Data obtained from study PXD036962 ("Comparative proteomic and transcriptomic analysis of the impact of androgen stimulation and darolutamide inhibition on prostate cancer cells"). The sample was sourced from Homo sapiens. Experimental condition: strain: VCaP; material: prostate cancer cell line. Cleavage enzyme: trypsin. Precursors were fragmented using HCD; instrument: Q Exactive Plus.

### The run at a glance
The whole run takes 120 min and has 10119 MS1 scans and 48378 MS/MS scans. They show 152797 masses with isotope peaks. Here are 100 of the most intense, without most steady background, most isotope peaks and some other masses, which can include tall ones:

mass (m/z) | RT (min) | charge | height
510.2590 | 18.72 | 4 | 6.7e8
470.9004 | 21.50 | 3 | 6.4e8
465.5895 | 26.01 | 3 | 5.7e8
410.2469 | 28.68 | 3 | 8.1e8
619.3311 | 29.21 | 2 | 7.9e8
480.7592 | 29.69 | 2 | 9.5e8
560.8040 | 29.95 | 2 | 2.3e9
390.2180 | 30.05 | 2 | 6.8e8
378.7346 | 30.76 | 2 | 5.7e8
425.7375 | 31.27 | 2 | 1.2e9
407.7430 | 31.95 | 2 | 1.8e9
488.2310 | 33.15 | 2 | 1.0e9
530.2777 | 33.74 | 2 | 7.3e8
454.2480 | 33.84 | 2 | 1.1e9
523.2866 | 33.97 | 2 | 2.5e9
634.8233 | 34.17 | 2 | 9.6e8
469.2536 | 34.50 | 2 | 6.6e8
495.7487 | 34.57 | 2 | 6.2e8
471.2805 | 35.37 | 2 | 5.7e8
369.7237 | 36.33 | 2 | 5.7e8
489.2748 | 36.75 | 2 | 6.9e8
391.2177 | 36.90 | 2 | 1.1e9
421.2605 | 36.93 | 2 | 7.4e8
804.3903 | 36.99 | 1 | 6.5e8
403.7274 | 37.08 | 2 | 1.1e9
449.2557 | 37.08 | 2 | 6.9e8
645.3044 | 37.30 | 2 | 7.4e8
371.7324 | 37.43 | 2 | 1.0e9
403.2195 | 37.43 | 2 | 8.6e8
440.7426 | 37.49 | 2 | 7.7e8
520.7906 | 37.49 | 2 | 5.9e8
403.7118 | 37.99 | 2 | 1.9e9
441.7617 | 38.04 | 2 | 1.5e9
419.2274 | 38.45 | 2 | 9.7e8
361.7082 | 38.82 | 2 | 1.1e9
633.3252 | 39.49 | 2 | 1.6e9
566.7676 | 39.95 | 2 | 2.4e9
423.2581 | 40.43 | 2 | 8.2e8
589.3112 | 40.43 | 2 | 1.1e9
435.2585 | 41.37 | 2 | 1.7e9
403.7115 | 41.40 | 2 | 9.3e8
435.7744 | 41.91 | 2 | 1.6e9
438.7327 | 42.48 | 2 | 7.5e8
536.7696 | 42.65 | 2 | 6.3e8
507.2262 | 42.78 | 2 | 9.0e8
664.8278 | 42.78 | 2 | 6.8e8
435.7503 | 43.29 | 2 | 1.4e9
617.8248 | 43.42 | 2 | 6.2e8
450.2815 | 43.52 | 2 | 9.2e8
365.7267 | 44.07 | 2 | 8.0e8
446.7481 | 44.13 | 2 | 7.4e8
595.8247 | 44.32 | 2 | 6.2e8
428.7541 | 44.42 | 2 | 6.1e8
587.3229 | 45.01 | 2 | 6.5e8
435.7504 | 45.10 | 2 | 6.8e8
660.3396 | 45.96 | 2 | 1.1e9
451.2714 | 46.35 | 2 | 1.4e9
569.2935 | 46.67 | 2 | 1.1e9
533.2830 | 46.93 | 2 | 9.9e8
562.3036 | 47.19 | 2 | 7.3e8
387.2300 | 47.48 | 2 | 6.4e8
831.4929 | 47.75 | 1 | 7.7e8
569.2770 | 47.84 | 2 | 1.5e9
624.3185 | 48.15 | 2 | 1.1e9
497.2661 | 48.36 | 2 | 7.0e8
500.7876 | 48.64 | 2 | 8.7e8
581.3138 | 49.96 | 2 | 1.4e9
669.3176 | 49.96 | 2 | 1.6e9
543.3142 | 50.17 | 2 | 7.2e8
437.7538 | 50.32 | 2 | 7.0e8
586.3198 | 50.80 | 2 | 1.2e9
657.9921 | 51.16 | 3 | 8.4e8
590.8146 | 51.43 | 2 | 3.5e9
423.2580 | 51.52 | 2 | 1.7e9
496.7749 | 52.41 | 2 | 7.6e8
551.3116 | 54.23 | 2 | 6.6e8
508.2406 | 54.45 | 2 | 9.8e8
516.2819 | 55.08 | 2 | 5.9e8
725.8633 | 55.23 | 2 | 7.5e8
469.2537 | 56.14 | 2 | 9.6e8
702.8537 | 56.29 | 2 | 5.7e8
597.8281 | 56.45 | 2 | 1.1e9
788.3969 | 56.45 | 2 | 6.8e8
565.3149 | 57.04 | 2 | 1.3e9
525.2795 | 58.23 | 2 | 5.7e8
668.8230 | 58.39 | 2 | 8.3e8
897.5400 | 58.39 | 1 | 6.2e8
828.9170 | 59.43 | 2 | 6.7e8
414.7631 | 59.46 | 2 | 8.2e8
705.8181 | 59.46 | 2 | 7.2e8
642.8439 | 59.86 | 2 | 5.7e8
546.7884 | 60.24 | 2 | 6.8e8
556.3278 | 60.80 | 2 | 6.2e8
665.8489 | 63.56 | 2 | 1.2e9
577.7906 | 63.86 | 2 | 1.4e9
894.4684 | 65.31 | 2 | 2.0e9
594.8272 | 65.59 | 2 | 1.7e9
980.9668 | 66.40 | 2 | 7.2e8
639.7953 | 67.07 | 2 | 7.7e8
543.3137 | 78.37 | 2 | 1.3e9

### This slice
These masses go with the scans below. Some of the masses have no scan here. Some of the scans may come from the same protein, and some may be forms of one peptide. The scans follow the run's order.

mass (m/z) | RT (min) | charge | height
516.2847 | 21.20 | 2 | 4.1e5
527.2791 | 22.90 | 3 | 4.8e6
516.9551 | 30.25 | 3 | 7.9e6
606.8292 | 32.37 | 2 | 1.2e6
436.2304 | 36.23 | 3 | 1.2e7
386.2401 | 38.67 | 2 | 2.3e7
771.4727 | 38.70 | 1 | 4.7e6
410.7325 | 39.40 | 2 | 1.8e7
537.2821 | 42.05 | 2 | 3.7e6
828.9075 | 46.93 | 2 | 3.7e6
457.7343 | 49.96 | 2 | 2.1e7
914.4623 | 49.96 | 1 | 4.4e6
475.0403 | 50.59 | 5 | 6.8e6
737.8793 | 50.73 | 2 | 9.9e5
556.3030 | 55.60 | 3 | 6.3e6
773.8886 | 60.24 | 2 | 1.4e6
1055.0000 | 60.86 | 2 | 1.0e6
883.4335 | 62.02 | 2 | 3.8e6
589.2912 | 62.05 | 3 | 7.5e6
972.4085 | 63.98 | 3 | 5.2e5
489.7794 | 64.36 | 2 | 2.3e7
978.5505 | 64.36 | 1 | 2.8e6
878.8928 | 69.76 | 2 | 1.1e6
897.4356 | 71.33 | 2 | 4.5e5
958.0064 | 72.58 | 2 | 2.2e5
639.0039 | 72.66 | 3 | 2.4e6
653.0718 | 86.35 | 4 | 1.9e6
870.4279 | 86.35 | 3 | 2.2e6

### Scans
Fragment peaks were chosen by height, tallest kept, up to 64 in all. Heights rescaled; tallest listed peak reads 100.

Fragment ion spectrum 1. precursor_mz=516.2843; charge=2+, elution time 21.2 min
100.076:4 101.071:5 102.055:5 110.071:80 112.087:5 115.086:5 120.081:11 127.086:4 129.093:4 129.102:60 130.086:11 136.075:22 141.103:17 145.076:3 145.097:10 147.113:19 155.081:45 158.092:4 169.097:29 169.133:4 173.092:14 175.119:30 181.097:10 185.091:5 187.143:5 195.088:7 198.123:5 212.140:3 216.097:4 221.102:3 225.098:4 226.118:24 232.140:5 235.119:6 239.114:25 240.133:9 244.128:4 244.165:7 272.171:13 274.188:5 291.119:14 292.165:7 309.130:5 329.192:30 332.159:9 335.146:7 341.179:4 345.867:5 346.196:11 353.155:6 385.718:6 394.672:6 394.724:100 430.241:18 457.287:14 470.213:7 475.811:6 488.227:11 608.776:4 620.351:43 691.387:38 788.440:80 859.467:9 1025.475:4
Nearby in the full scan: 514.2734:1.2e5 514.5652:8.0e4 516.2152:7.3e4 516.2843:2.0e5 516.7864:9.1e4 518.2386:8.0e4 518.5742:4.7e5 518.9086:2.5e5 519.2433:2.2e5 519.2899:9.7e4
Best candidate: ATAPAYKPGR
Estimated probability: 99%
Lower-ranked matches: none close
Source protein: Biorientation of chromosomes in cell division protein 1-like 1 (BOD1L1, Q8NFC6)
Assigned peaks: 112.087 immonium R-NH3, 136.075 immonium Y, 141.103 int AP-CO, 145.097 a2, 155.081 b2-H2O, 158.092 y1-NH3, 169.097 int AP, 173.092 b2, 175.119 y1, 226.118 b3-H2O, 232.140 y2, 240.133 int APA, 244.128 b3, 292.165 int YK, 329.192 y3, 332.159 int PAY, 341.179 b4, 346.196 y6 2+, 394.724 y7 2+, 430.241 y8 2+, 457.287 y4, 620.351 y5, 691.387 y6, 788.440 y7, 859.467 y8

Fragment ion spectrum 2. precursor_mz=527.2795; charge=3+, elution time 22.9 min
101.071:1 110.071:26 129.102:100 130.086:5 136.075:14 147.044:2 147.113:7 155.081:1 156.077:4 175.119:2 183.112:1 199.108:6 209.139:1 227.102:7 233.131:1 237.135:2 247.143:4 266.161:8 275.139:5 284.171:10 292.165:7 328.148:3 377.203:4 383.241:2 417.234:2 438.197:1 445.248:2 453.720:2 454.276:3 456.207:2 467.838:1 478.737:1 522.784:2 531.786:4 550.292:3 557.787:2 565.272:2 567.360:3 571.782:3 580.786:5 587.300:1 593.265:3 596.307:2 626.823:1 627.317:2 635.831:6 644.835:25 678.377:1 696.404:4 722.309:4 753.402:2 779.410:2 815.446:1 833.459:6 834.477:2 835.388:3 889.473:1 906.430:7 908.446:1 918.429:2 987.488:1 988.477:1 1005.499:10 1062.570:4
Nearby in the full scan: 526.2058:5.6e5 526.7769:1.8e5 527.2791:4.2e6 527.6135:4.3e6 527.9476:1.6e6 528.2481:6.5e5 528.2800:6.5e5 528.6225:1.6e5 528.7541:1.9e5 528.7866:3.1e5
Best candidate: YKPETQHELAVHK
Estimated probability: 99%
Lower-ranked matches: none close
Source protein: Cell cycle checkpoint protein RAD17 (RAD17, O75943)
Assigned peaks: 101.071 immonium Q, 110.071 immonium H, 129.102 y1-H2O, 130.086 y1-NH3, 136.075 immonium Y, 147.113 y1, 266.161 y2-H2O, 275.139 b2-NH3, 284.171 y2, 292.165 b2, 328.148 int PET, 383.241 y3, 417.234 y7 2+, 454.276 y4, 456.207 int PETQ, 522.784 y9-H2O 2+, 531.786 y9 2+, 567.360 y5, 587.300 y10-H2O 2+, 593.265 int PETQH, 596.307 y10 2+, 635.831 y11-H2O 2+, 644.835 y11 2+, 696.404 y6, 722.309 int PETQHE, 815.446 y7-H2O, 833.459 y7, 1062.570 y9

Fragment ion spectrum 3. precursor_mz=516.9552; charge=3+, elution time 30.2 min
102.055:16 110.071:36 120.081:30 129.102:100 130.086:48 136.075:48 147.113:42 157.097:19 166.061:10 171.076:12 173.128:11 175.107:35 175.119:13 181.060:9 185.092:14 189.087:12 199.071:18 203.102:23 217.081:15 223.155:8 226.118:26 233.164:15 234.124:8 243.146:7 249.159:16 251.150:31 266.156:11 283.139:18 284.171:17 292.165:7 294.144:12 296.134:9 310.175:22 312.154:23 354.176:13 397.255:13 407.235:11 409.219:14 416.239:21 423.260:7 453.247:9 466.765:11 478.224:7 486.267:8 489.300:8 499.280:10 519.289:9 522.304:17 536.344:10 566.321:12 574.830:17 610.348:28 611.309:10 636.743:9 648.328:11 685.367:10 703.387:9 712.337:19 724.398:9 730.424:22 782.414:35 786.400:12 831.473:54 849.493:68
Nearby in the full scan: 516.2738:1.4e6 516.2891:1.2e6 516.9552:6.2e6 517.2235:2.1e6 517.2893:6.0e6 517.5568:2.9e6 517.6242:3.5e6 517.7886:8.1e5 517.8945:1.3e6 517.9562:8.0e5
Best candidate: ESLAGNKPANAVLHK
Estimated probability: 99%
Lower-ranked matches: none close
Source protein: Chromodomain-helicase-DNA-binding protein 3 (CHD3, Q12873) (or a close relative)
Assigned peaks: 102.055 a1, 110.071 immonium H, 129.102 y1-H2O, 130.086 y1-NH3, 147.113 y1, 189.087 a2, 199.071 b2-H2O, 217.081 b2, 283.139 int PAN, 284.171 y2, 312.154 b3-H2O, 354.176 int PANA, 397.255 y3, 407.235 y12 3+, 453.247 int PANAV, 489.300 y9 2+, 566.321 y11-NH3 2+, 574.830 y11 2+, 610.348 y12 2+, 849.493 y8

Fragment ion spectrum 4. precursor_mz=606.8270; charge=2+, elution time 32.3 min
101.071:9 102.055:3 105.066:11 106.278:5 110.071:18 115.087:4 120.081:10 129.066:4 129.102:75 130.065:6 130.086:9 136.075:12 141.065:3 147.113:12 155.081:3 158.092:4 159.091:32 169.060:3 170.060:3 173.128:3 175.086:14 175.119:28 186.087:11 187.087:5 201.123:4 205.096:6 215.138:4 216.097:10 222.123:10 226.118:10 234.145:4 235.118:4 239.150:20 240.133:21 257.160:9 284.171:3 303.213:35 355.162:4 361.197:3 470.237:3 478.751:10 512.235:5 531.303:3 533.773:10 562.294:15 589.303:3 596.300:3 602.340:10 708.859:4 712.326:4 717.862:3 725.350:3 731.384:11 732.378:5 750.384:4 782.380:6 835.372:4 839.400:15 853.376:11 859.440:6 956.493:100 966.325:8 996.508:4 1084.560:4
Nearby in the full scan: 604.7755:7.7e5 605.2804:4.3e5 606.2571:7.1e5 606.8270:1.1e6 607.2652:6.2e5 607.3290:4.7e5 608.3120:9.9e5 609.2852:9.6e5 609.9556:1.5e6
Best candidate: KQPQEAAVWR
Estimated probability: 99%
Lower-ranked matches: none close
Source protein: Prenylcysteine oxidase 1-like (PCYOX1L, Q8NBM8)
Assigned peaks: 101.071 immonium Q, 102.055 immonium E, 158.092 y1-NH3, 159.091 immonium W, 175.119 y1, 239.150 b2-H2O, 240.133 b2-NH3, 257.160 b2, 355.162 int PQE, 361.197 y2, 470.237 y8-NH3 2+, 478.751 y8 2+, 531.303 y4, 533.773 y9-H2O 2+, 596.300 int PQEAAV, 602.340 y5, 731.384 y6, 859.440 y7, 956.493 y8, 1084.560 y9

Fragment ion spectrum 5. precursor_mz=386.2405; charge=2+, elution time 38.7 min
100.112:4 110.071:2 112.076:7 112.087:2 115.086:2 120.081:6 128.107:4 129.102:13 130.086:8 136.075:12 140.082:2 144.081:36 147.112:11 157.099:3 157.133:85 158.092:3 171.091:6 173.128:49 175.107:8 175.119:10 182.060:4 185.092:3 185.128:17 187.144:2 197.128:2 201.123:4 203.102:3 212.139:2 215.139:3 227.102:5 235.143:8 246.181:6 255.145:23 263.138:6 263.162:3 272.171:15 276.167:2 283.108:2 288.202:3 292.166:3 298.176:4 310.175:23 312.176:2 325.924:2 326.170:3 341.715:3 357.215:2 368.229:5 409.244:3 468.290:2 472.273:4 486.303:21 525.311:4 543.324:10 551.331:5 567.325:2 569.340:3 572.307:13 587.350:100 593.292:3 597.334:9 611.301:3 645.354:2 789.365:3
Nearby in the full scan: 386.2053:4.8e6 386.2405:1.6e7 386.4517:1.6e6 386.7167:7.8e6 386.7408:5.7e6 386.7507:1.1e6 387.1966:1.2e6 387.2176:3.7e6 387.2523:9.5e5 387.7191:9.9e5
Best candidate: AITTLPR
Estimated probability: 90%
Lower-ranked matches: none close
Source protein: Crooked neck-like protein 1 (CRNKL1, Q9BZJ0)
Assigned peaks: 112.087 immonium R-NH3, 157.133 a2, 158.092 y1-NH3, 175.107 int TT-CO, 175.119 y1, 185.092 int TT-H2O, 185.128 b2, 187.144 int IT-CO, 197.128 int IT-H2O, 203.102 int TT, 215.139 int IT, 235.143 y4-NH3 2+, 255.145 y2-NH3, 272.171 y2, 341.715 y6-H2O 2+, 368.229 y3-NH3, 468.290 y4-H2O, 486.303 y4, 569.340 y5-H2O, 587.350 y5

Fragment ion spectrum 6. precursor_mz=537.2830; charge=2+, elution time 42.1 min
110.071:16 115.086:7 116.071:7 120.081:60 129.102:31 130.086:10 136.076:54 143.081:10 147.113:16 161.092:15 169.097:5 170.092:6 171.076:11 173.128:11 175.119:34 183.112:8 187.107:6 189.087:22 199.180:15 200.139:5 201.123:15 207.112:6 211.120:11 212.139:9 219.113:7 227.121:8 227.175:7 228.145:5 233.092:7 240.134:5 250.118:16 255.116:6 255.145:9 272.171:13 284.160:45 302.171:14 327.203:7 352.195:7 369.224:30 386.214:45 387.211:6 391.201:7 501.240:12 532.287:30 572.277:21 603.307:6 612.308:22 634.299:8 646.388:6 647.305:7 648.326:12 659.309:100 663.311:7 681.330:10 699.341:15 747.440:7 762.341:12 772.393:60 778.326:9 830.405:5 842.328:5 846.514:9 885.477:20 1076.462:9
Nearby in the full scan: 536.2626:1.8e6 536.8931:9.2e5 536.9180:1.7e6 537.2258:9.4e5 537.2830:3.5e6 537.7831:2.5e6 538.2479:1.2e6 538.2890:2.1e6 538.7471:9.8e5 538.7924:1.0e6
Best candidate: TSLLSADGGPR
Estimated probability: 99%
Lower-ranked matches: none close
Source protein: Suppressor APC domain-containing protein 2 (SAPCD2, Q86UD0)
Assigned peaks: 161.092 a2, 171.076 b2-H2O, 173.128 int SL-CO, 175.119 y1, 183.112 int SL-H2O, 189.087 b2, 199.180 int LL-CO, 201.123 int SL, 227.175 int LL, 255.145 y2-NH3, 272.171 y2, 284.160 b3-H2O, 302.171 b3, 386.214 y4, 501.240 y5, 572.277 y6, 659.309 y7, 772.393 y8, 885.477 y9

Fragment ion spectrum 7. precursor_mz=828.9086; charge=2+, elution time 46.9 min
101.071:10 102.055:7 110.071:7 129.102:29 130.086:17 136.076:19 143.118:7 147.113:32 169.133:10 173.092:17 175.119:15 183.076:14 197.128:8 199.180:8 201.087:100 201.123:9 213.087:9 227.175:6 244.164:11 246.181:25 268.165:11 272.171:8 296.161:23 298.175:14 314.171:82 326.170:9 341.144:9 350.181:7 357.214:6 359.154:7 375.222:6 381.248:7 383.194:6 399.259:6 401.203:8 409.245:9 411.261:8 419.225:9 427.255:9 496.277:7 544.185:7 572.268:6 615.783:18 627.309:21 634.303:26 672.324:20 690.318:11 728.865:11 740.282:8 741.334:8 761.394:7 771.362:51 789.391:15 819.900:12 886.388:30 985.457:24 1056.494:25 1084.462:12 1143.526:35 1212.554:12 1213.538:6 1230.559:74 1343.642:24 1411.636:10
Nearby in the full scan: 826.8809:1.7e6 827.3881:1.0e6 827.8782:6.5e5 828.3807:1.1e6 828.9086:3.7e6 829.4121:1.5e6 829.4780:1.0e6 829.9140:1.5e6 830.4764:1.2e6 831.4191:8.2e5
Best candidate: EALLSSAVDHGSDEVK
Estimated probability: 99%
Lower-ranked matches: none close
Source protein: T-complex protein 1 subunit beta (CCT2, P78371)
Assigned peaks: 102.055 a1, 110.071 immonium H, 129.102 y1-H2O, 130.086 y1-NH3, 147.113 y1, 173.092 a2, 183.076 b2-H2O, 199.180 int LL-CO, 201.087 b2, 201.123 int LS, 227.175 int LL, 246.181 y2, 296.161 b3-H2O, 314.171 b3, 357.214 y3-H2O, 375.222 y3, 399.259 a4, 409.245 b4-H2O, 427.255 b4, 496.277 b5-H2O, 572.268 y11 2+, 615.783 y12 2+, 634.303 y6, 672.324 y13 2+, 728.865 y14 2+, 771.362 y7, 819.900 prec-H2O 2+, 886.388 y8, 985.457 y9, 1056.494 y10, 1143.526 y11, 1212.554 y12-H2O, 1213.538 y12-NH3, 1230.559 y12, 1343.642 y13, 1411.636 b14

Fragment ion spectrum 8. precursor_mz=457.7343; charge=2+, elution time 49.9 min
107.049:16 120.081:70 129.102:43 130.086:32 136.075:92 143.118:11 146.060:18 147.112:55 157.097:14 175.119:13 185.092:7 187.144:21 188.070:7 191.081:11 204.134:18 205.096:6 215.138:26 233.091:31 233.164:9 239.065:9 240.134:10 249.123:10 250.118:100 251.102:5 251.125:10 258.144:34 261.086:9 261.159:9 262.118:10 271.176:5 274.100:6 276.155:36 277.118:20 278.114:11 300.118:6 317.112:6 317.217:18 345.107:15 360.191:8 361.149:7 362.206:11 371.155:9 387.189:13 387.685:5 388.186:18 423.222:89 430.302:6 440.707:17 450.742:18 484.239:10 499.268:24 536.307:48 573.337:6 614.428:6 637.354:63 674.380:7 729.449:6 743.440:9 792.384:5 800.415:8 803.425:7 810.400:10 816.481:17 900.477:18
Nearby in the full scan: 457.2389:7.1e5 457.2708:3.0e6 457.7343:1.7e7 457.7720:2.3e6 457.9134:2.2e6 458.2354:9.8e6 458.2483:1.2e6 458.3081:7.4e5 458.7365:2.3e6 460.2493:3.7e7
Best candidate: NYTIFEK
Estimated probability: 99%
Lower-ranked matches: none close
Source protein: Crooked neck-like protein 1 (CRNKL1, Q9BZJ0)
Assigned peaks: 120.081 immonium F, 129.102 y1-H2O, 130.086 y1-NH3, 136.075 immonium Y, 147.112 y1, 187.144 int TI-CO, 215.138 int TI, 233.164 int IF-CO, 249.123 int FE-CO, 250.118 a2, 258.144 y2-H2O, 261.086 b2-NH3, 261.159 int IF, 276.155 y2, 277.118 int FE, 278.114 b2, 361.149 b3-H2O, 362.206 int TIF, 423.222 y3, 536.307 y4, 637.354 y5, 800.415 y6
Likely also present: GGFLPPEEIKER (3+, m/z 457.91): 175.119 y1, 262.118 b3, 674.380 y5, 803.425 y6, 900.477 y7

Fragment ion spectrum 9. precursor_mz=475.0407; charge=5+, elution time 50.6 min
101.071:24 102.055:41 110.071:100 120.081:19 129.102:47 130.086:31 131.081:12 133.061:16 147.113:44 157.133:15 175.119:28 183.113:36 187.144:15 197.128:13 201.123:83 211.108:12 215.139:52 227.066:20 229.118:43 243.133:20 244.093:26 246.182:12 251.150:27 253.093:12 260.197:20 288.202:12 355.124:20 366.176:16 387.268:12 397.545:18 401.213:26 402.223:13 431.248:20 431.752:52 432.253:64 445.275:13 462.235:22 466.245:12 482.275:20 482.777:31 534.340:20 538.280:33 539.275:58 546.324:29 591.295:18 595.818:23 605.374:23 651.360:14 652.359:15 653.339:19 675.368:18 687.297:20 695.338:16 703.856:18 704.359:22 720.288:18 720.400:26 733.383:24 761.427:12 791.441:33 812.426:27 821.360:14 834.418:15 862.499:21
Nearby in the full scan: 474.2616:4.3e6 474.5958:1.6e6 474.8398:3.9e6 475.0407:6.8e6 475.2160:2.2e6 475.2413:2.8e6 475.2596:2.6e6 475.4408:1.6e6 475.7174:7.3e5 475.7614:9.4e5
Best candidate: LEDQLHDLTDLHQHETANLK isolated at M+1
Estimated probability: 99%
Lower-ranked matches: none close
Source protein: Transmembrane and coiled-coil domain protein 3 (TMCC3, Q9ULS5)
Assigned peaks: 101.071 immonium Q, 102.055 immonium E, 110.071 immonium H, 129.102 y1-H2O, 130.086 y1-NH3, 147.113 y1, 215.139 a2, 243.133 b2, 260.197 y2, 366.176 int LHD, 397.545 y10 3+, 445.275 y4, 462.235 y8-NH3 2+, 539.275 y9 2+, 546.324 y5, 591.295 y15 3+, 595.818 y10 2+, 675.368 y6, 695.338 y12-NH3 2+, 703.856 y12 2+, 704.359 y12 2+ isotope, 812.426 y7

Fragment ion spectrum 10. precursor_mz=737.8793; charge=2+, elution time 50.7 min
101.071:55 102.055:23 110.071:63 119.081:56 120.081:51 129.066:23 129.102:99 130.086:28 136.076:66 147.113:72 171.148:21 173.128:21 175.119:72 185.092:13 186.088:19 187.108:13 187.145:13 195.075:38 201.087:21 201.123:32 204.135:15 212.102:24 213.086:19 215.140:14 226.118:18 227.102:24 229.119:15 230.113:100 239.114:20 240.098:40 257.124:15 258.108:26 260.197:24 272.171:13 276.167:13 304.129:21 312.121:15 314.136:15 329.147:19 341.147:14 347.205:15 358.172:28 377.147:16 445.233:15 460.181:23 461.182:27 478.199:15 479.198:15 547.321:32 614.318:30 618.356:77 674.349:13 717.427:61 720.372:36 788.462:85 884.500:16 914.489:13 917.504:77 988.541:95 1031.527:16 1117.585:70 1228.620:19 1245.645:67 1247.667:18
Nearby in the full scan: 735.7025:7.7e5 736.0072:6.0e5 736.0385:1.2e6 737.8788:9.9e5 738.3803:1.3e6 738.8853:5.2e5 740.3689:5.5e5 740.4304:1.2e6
Best candidate: TQQEAEAVASLATR
Estimated probability: 99%
Lower-ranked matches: none close
Source protein: FH1/FH2 domain-containing protein 3 (FHOD3, Q2V2M9)
Assigned peaks: 101.071 immonium Q, 102.055 immonium E, 173.128 int SL-CO, 175.119 y1, 201.087 int EA, 201.123 int SL, 212.102 b2-H2O, 213.086 b2-NH3, 230.113 b2, 240.098 int QE-H2O, 257.124 int QQ, 258.108 int QE, 276.167 y2, 329.147 int QEA, 341.147 b3-NH3, 347.205 y3, 358.172 b3, 547.321 y5, 614.318 y12-H2O 2+, 618.356 y6, 717.427 y7, 788.462 y8, 917.504 y9, 988.541 y10, 1117.585 y11, 1228.620 y12-NH3, 1245.645 y12

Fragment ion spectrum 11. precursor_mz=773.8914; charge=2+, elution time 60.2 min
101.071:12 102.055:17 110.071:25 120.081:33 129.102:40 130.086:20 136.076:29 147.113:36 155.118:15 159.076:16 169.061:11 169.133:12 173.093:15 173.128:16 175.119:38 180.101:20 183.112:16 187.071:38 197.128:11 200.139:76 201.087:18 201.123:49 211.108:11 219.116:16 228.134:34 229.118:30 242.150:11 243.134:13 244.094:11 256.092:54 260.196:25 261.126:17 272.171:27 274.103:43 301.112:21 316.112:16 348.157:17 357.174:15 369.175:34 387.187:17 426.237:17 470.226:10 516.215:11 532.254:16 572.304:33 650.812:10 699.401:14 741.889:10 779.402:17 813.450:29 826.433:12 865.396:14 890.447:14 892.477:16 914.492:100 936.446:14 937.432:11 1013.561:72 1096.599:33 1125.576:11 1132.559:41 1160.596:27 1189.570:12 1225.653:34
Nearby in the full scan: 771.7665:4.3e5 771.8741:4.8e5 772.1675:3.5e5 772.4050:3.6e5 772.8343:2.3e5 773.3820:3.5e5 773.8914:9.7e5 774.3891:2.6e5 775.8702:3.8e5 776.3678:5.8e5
Best candidate: DASLM(+15.99)VTND(-18.01)GATILK
Estimated probability: 60%
Lower-ranked matches: DASLM(+15.99)VTNDGAT(-18.01)ILK (25%)
Positional isomers that this scan does not fully resolve.
Source protein: T-complex protein 1 subunit beta (CCT2, P78371)
Assigned peaks (best match): 129.102 y1-H2O, 130.086 y1-NH3, 147.113 y1, 159.076 a2, 169.061 b2-H2O, 187.071 b2, 256.092 b3-H2O, 260.196 y2, 274.103 b3, 348.157 int SLM(+15.99), 369.175 b4-H2O, 387.187 b4, 470.226 b5-CH4SO, 516.215 b5-H2O, 699.401 y7, 741.889 prec-CH4SO 2+, 813.450 y8, 914.492 y9, 1013.561 y10, 1096.599 y11-CH4SO, 1160.596 y11

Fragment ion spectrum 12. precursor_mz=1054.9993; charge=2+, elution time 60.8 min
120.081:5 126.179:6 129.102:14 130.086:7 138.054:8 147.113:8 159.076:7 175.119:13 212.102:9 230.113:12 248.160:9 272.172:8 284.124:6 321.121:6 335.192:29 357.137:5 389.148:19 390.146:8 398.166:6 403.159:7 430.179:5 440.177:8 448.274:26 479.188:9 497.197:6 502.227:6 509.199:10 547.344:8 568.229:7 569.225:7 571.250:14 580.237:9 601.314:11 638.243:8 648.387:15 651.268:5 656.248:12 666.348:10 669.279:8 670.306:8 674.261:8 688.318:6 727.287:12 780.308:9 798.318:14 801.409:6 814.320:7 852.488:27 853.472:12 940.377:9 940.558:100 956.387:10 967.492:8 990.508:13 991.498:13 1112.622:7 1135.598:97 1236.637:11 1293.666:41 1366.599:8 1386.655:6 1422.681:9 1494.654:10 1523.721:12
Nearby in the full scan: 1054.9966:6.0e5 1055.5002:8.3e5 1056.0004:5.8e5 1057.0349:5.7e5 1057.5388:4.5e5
Best candidate: AASAD(-18.01)STTEGTPADGFTVLSTK
Estimated probability: 70%
Lower-ranked matches: AASADST(-18.01)TEGTPADGFTVLSTK (10%); AASADS(-18.01)TTEGTPADGFTVLSTK (10%)
Positional isomers that this scan does not fully resolve.
Source protein: Core histone macro-H2A.1 (MACROH2A1, O75367)
Assigned peaks (best match): 120.081 immonium F, 129.102 y1-H2O, 130.086 y1-NH3, 147.113 y1, 159.076 int AS, 212.102 b3-H2O, 230.113 b3, 248.160 y2, 284.124 int PAD, 335.192 y3, 357.137 int AD(-18.01)ST, 398.166 b5, 448.274 y4, 547.344 y5, 648.387 y6, 669.279 b8-H2O, 798.318 b9-H2O, 852.488 y8, 956.387 b11-H2O, 1135.598 y11, 1236.637 y12, 1293.666 y13

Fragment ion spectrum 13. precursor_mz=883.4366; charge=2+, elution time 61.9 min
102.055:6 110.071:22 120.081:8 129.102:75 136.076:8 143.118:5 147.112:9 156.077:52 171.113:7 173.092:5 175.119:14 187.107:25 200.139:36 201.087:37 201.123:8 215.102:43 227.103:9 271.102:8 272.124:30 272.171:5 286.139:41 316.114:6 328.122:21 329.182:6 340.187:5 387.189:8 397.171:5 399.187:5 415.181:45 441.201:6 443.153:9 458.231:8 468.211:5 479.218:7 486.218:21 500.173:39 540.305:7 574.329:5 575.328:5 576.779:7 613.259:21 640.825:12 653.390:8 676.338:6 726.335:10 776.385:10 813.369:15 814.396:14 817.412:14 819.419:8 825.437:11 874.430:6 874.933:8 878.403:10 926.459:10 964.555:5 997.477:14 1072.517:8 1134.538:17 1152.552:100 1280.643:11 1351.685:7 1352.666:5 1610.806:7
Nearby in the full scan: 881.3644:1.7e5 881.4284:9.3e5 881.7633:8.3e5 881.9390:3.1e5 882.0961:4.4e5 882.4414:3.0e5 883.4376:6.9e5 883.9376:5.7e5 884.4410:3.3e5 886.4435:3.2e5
Best candidate: DVAEAKPELSLLGDGDH
Estimated probability: 99%
Lower-ranked matches: none close
Source protein: Isoamyl acetate-hydrolyzing esterase 1 homolog (IAH1, Q2TAA2)
Assigned peaks: 102.055 immonium E, 110.071 immonium H, 143.118 int VA-CO, 156.077 y1, 171.113 int VA, 173.092 int AE-CO, 187.107 a2, 200.139 int AK, 201.087 int AE, 201.123 int LS, 215.102 b2, 227.103 int PE, 271.102 y2, 272.124 int AEA, 286.139 b3, 328.122 y3, 329.182 int EAK, 340.187 int PEL, 387.189 a4, 397.171 b4-H2O, 415.181 b4, 443.153 y4, 468.211 b5-H2O, 486.218 b5, 500.173 y5, 540.305 int PELSL, 576.779 y11 2+, 613.259 y6, 640.825 y12 2+, 653.390 int PELSLL, 676.338 y13 2+, 726.335 y7, 776.385 y15 2+, 813.369 y8, 817.412 y16-NH3 2+, 874.430 prec-H2O 2+, 874.933 prec-H2O 2+ isotope, 926.459 y9, 1134.538 y11-H2O, 1152.552 y11, 1280.643 y12, 1351.685 y13, 1610.806 b16

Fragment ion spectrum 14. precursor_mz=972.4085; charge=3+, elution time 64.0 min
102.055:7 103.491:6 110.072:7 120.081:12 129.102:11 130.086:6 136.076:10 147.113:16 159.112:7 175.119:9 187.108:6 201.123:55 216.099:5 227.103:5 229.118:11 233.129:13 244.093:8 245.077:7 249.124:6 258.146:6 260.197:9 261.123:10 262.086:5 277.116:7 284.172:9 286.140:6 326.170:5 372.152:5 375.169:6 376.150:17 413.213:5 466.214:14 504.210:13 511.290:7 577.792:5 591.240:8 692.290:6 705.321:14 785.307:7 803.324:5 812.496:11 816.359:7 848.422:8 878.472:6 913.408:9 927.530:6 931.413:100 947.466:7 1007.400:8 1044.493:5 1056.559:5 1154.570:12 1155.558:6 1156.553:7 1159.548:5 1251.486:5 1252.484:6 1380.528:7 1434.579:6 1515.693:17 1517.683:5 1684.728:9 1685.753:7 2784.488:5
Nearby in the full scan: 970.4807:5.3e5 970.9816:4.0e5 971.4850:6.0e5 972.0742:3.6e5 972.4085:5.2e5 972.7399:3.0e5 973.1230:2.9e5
Best candidate: DLPYDQSTWEEDEM(+15.99)NIPEYEEHK isolated at M+2
Estimated probability: 85%
Lower-ranked matches: none close
Source protein: Chromodomain-helicase-DNA-binding protein 3 (CHD3, Q12873)
Assigned peaks: 102.055 immonium E, 110.072 immonium H, 129.102 y1-H2O, 130.086 y1-NH3, 136.076 immonium Y, 147.113 y1, 201.123 a2, 216.099 int QS, 227.103 int PE, 229.118 b2, 233.129 int PY-CO, 244.093 int DQ, 245.077 int ED, 261.123 int PY, 262.086 int M(+15.99)N, 284.172 y2, 326.170 b3, 375.169 int STW, 376.150 int PYD, 413.213 y3, 466.214 y7 2+, 504.210 int PYDQ, 591.240 int PYDQS, 692.290 int PYDQST, 705.321 y5, 785.307 int PEYEEH, 816.359 y6-H2O, 913.408 y7-H2O, 931.413 y7, 1044.493 y8

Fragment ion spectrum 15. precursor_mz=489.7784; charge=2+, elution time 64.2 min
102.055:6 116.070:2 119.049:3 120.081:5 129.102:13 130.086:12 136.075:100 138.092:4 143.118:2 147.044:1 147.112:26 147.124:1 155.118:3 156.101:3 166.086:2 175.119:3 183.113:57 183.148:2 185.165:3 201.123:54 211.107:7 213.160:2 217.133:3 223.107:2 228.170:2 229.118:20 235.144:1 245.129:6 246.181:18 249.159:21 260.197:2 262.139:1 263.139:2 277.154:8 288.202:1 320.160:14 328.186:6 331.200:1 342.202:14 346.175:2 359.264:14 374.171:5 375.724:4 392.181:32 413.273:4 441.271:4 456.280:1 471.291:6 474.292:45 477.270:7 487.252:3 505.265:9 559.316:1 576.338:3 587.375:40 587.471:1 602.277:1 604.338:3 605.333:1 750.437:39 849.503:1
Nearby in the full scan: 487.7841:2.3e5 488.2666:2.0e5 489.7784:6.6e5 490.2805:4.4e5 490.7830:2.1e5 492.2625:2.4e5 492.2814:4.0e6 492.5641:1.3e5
Best candidate: EVYLDLVK
Estimated probability: 99%
Lower-ranked matches: none close
Source protein: TOM1-like protein 1 (TOM1L1, O75674)
Assigned peaks: 102.055 a1, 129.102 y1-H2O, 130.086 y1-NH3, 136.075 immonium Y, 147.112 y1, 185.165 int LV-CO, 201.123 a2, 211.107 b2-H2O, 213.160 int LV, 228.170 y2-H2O, 229.118 b2, 235.144 int VY-CO, 246.181 y2, 249.159 int YL-CO, 263.139 int VY, 277.154 int YL, 328.186 int DLV, 342.202 int LDL, 359.264 y3, 374.171 b3-H2O, 375.724 y6 2+, 392.181 b3, 441.271 int LDLV, 456.280 y4-H2O, 474.292 y4, 477.270 a4, 487.252 b4-H2O, 505.265 b4, 587.375 y5, 602.277 b5-H2O, 750.437 y6, 849.503 y7

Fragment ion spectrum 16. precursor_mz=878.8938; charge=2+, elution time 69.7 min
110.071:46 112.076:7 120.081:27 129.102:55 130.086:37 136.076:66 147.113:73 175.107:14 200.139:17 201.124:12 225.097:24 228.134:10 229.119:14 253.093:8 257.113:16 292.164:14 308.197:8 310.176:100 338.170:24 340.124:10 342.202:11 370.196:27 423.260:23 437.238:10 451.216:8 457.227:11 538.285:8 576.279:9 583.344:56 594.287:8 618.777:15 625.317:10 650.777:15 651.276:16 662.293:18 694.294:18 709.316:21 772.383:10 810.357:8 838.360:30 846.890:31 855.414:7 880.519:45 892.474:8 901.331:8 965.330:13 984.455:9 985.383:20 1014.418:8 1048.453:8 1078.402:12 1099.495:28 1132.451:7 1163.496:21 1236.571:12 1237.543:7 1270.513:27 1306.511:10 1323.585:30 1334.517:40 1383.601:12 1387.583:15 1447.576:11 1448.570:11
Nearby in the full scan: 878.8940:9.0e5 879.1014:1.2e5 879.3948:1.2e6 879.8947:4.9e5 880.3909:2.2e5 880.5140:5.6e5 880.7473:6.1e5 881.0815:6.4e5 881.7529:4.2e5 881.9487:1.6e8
Best candidate: (+27.99)-DLISHDEM(+15.99)FSDIYK
Estimated probability: 85%
Lower-ranked matches: none close
Source protein: Translationally-controlled tumor protein (TPT1, P13693)
Assigned peaks: 110.071 immonium H, 120.081 immonium F, 129.102 y1-H2O, 130.086 y1-NH3, 136.076 immonium Y, 147.113 y1, 201.124 int IS, 225.097 int SH, 229.119 a2, 253.093 int HD, 257.113 b2, 292.164 y2-H2O, 310.176 y2, 340.124 int SHD, 342.202 a3, 370.196 b3, 423.260 y3, 451.216 y7-H2O 2+, 457.227 b4, 538.285 y4, 576.279 b5-H2O, 594.287 b5, 618.777 y10-CH4SO 2+, 625.317 y5, 650.777 y10 2+, 651.276 y10 2+ isotope, 662.293 y11-CH4SO 2+, 694.294 y11 2+, 709.316 b6, 772.383 y6, 810.357 a7, 838.360 b7, 846.890 prec-CH4SO 2+, 985.383 b8, 1048.453 y8, 1099.495 y9-CH4SO, 1132.451 b9, 1163.496 y9, 1270.513 b11-CH4SO, 1323.585 y11-CH4SO, 1334.517 b11, 1383.601 b12-CH4SO, 1387.583 y11

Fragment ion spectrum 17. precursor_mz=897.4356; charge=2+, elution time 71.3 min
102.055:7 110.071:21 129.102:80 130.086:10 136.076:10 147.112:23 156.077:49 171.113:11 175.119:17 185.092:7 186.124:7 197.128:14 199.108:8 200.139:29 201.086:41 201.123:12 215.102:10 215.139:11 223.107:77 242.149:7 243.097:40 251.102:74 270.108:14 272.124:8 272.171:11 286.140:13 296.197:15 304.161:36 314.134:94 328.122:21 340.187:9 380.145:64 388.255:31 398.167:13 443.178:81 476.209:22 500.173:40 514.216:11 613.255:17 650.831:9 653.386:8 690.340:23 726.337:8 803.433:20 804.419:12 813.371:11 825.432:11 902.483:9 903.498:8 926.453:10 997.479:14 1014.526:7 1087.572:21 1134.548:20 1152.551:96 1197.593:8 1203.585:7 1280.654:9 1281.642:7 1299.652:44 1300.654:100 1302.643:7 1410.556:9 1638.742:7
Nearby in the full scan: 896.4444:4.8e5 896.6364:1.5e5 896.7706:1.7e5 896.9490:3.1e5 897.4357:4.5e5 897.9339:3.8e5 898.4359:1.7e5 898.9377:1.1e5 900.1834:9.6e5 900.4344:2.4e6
Relative to scan 13, this peptide measures about 28.00 Da heavier. The peaks in common include scan 13's y3, y5, y6, y7, y8, y9, y11 and y12. Shifted by that mass: that scan's b2 to 243.097, b3 to 314.134, b4 to 443.178, b5 to 514.216.
Best candidate: (+27.99)-DVAEAKPELSLLGDGDH
Estimated probability: 90%
Lower-ranked matches: none close
Source protein: Isoamyl acetate-hydrolyzing esterase 1 homolog (IAH1, Q2TAA2)
Assigned peaks: 102.055 immonium E, 110.071 immonium H, 156.077 y1, 215.102 a2, 243.097 b2, 272.124 int AEA, 286.140 a3, 314.134 b3, 328.122 y3, 340.187 int PEL, 443.178 b4, 500.173 y5, 514.216 b5, 613.255 y6, 653.386 int PELSLL, 726.337 y7, 813.371 y8, 926.453 y9, 1134.548 y11-H2O, 1152.551 y11, 1280.654 y12

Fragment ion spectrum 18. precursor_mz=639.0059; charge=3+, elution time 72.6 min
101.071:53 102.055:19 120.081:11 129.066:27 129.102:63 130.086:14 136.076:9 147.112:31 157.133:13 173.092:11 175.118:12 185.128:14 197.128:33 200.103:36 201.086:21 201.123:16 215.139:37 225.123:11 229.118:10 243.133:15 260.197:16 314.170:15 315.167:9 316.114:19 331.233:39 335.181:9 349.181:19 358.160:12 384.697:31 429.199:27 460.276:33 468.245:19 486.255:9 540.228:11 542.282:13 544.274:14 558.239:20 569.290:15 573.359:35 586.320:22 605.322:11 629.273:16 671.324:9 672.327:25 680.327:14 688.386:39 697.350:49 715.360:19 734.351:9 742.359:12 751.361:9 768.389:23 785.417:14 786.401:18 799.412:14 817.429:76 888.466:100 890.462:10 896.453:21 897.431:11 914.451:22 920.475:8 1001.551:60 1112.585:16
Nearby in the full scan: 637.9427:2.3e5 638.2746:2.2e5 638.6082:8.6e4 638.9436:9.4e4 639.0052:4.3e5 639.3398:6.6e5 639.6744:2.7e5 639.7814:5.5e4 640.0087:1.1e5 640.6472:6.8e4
Best candidate: EIKDTQAQLAEDIEALK
Estimated probability: 99%
Lower-ranked matches: none close
Source protein: Transmembrane and coiled-coil domain protein 3 (TMCC3, Q9ULS5)
Assigned peaks: 101.071 immonium Q, 102.055 a1, 129.102 y1-H2O, 130.086 y1-NH3, 147.112 y1, 157.133 int LA-CO, 173.092 int AE-CO, 185.128 int LA, 200.103 int QA, 201.086 int AE, 201.123 int DI-CO, 215.139 a2, 225.123 b2-H2O, 229.118 int DI, 243.133 b2, 260.197 y2, 314.170 int LAE, 316.114 int AED, 331.233 y3, 349.181 b6-H2O 2+, 358.160 int EDI, 384.697 b7-H2O 2+, 429.199 int LAED, 460.276 y4, 468.245 b4-H2O, 486.255 b4, 569.290 b5-H2O, 573.359 y5, 688.386 y6, 697.350 b6-H2O, 715.360 b6, 768.389 b7-H2O, 786.401 b7, 799.412 y7-H2O, 817.429 y7, 888.466 y8, 896.453 b8-H2O, 897.431 b8-NH3, 914.451 b8, 1001.551 y9, 1112.585 y10-NH3

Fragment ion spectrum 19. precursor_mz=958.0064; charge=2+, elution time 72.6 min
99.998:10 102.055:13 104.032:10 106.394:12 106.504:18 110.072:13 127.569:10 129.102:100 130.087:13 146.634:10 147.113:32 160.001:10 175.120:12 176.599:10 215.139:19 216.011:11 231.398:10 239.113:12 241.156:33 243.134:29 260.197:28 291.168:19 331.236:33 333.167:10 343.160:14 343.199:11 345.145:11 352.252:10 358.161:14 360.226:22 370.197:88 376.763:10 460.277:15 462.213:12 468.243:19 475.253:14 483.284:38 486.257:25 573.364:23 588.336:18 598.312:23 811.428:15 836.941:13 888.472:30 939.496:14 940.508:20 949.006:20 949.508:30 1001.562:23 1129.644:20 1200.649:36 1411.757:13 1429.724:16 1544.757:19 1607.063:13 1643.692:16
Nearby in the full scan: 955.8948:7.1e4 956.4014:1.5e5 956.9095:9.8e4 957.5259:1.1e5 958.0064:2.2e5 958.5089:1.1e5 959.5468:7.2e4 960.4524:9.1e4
Same neutral mass as scan 18, in a different charge state and at about the same time. Recurring here: scan 18's b4, y1, y2, y3, y4, y5, y8 and y9.
Best candidate: EIKDTQAQLAEDIEALK
Estimated probability: 99%
Lower-ranked matches: none close
Source protein: Transmembrane and coiled-coil domain protein 3 (TMCC3, Q9ULS5)
Assigned peaks: 102.055 a1, 129.102 y1-H2O, 130.087 y1-NH3, 147.113 y1, 215.139 a2, 243.134 b2, 260.197 y2, 331.236 y3, 358.161 int EDI, 460.277 y4, 468.243 b4-H2O, 486.257 b4, 573.364 y5, 836.941 y15 2+, 888.472 y8, 949.006 prec-H2O 2+, 949.508 prec-H2O 2+ isotope, 1001.562 y9, 1200.649 y11, 1411.757 y13-H2O

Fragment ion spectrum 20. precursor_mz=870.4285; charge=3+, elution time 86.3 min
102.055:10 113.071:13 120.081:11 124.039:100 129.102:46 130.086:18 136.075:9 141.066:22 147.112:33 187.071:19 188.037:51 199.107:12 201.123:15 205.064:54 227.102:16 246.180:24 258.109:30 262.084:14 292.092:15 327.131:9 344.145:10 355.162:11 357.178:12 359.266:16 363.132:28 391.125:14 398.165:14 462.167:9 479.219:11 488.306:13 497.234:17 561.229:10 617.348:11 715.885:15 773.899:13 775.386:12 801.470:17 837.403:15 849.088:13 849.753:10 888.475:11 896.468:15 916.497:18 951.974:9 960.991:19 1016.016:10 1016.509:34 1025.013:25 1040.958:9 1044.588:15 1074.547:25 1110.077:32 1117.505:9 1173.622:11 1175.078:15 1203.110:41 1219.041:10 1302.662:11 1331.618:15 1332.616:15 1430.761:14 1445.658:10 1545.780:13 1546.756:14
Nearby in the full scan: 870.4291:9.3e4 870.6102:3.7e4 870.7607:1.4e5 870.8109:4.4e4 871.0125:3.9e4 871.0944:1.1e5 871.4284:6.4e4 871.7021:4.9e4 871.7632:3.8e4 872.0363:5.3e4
Best candidate: GM(+15.99)GEAVQEFVDKEEKDAIEELVK
Estimated probability: 99%
Lower-ranked matches: none close
Source protein: Double-strand break repair protein MRE11 (MRE11, P49959)
Assigned peaks: 102.055 immonium E, 120.081 immonium F, 129.102 y1-H2O, 130.086 y1-NH3, 141.066 b2-CH4SO, 147.112 y1, 187.071 int GE, 205.064 b2, 246.180 y2, 258.109 int QE, 262.084 b3, 327.131 b4-CH4SO, 357.178 int VQE, 359.266 y3, 363.132 a4, 391.125 b4, 398.165 b5-CH4SO, 462.167 b5, 488.306 y4, 497.234 b6-CH4SO, 561.229 b6, 617.348 y5, 715.885 y12 2+, 801.470 y7, 849.088 prec-CH4SO 3+, 896.468 y15 2+, 916.497 y8, 951.974 y16-H2O 2+, 960.991 y16 2+, 1016.016 y17-H2O 2+, 1016.509 y17-NH3 2+, 1025.013 y17 2+, 1044.588 y9, 1074.547 y18 2+, 1110.077 y19 2+, 1117.505 b20-NH3 2+, 1173.622 y10, 1203.110 y21 2+, 1302.662 y11, 1430.761 y12, 1545.780 y13

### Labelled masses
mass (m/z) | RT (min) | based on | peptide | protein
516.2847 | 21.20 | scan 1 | ATAPAYKPGR | BOD1L1
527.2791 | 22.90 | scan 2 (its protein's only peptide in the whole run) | YKPETQHELAVHK | RAD17 (rests on one peptide)
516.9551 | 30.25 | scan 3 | ESLAGNKPANAVLHK | CHD3 (or a close relative)
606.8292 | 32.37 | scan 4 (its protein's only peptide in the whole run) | KQPQEAAVWR | PCYOX1L (rests on one peptide)
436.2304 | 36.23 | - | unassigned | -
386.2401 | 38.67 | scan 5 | AITTLPR | CRNKL1
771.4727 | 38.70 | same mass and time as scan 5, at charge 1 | AITTLPR | CRNKL1
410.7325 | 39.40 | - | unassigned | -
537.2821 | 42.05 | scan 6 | TSLLSADGGPR | SAPCD2
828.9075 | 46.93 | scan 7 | EALLSSAVDHGSDEVK | CCT2
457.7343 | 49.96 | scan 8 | NYTIFEK | CRNKL1
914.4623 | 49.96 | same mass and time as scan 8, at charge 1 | NYTIFEK | CRNKL1
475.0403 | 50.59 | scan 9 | LEDQLHDLTDLHQHETANLK isolated at M+1 | TMCC3
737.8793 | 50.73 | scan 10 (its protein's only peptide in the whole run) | TQQEAEAVASLATR | FHOD3 (rests on one peptide)
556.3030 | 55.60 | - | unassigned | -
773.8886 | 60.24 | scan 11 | DASLM(+15.99)VTND(-18.01)GATILK (site uncertain) | CCT2
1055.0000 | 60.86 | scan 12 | AASAD(-18.01)STTEGTPADGFTVLSTK (site uncertain) | MACROH2A1
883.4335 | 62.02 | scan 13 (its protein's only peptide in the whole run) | DVAEAKPELSLLGDGDH | IAH1 (rests on one peptide)
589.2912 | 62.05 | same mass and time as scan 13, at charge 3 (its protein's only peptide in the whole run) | DVAEAKPELSLLGDGDH | IAH1 (rests on one peptide)
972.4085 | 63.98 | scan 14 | DLPYDQSTWEEDEM(+15.99)NIPEYEEHK isolated at M+2 | CHD3
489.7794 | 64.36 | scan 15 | EVYLDLVK | TOM1L1
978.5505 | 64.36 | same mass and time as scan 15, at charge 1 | EVYLDLVK | TOM1L1
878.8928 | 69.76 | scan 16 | (+27.99)-DLISHDEM(+15.99)FSDIYK | TPT1
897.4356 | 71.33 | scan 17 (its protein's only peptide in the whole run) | (+27.99)-DVAEAKPELSLLGDGDH | IAH1 (rests on one peptide)
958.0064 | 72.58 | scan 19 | EIKDTQAQLAEDIEALK | TMCC3
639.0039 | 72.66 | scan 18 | EIKDTQAQLAEDIEALK | TMCC3
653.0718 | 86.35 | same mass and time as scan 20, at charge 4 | GM(+15.99)GEAVQEFVDKEEKDAIEELVK | MRE11
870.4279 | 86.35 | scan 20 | GM(+15.99)GEAVQEFVDKEEKDAIEELVK | MRE11

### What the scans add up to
- Scans 3 and 14: 2 peptides of Chromodomain-helicase-DNA-binding protein 3 (CHD3, Q12873). These scans cover residues 655-677 and 1849-1863 of its 2000 residues. 1 of the peptides could also come from a close relative.
- Scans 5 and 8: 2 peptides of Crooked neck-like protein 1 (CRNKL1, Q9BZJ0). These scans cover residues 302-308 and 454-460 of its 848 residues.
- Scans 7 and 11: 2 peptides of T-complex protein 1 subunit beta (CCT2, P78371). These scans cover residues 58-72 and 139-154 of its 535 residues.
- Scans 9, 18 and 19: 2 peptides of Transmembrane and coiled-coil domain protein 3 (TMCC3, Q9ULS5). These scans cover residues 296-312 and 336-355 of its 477 residues.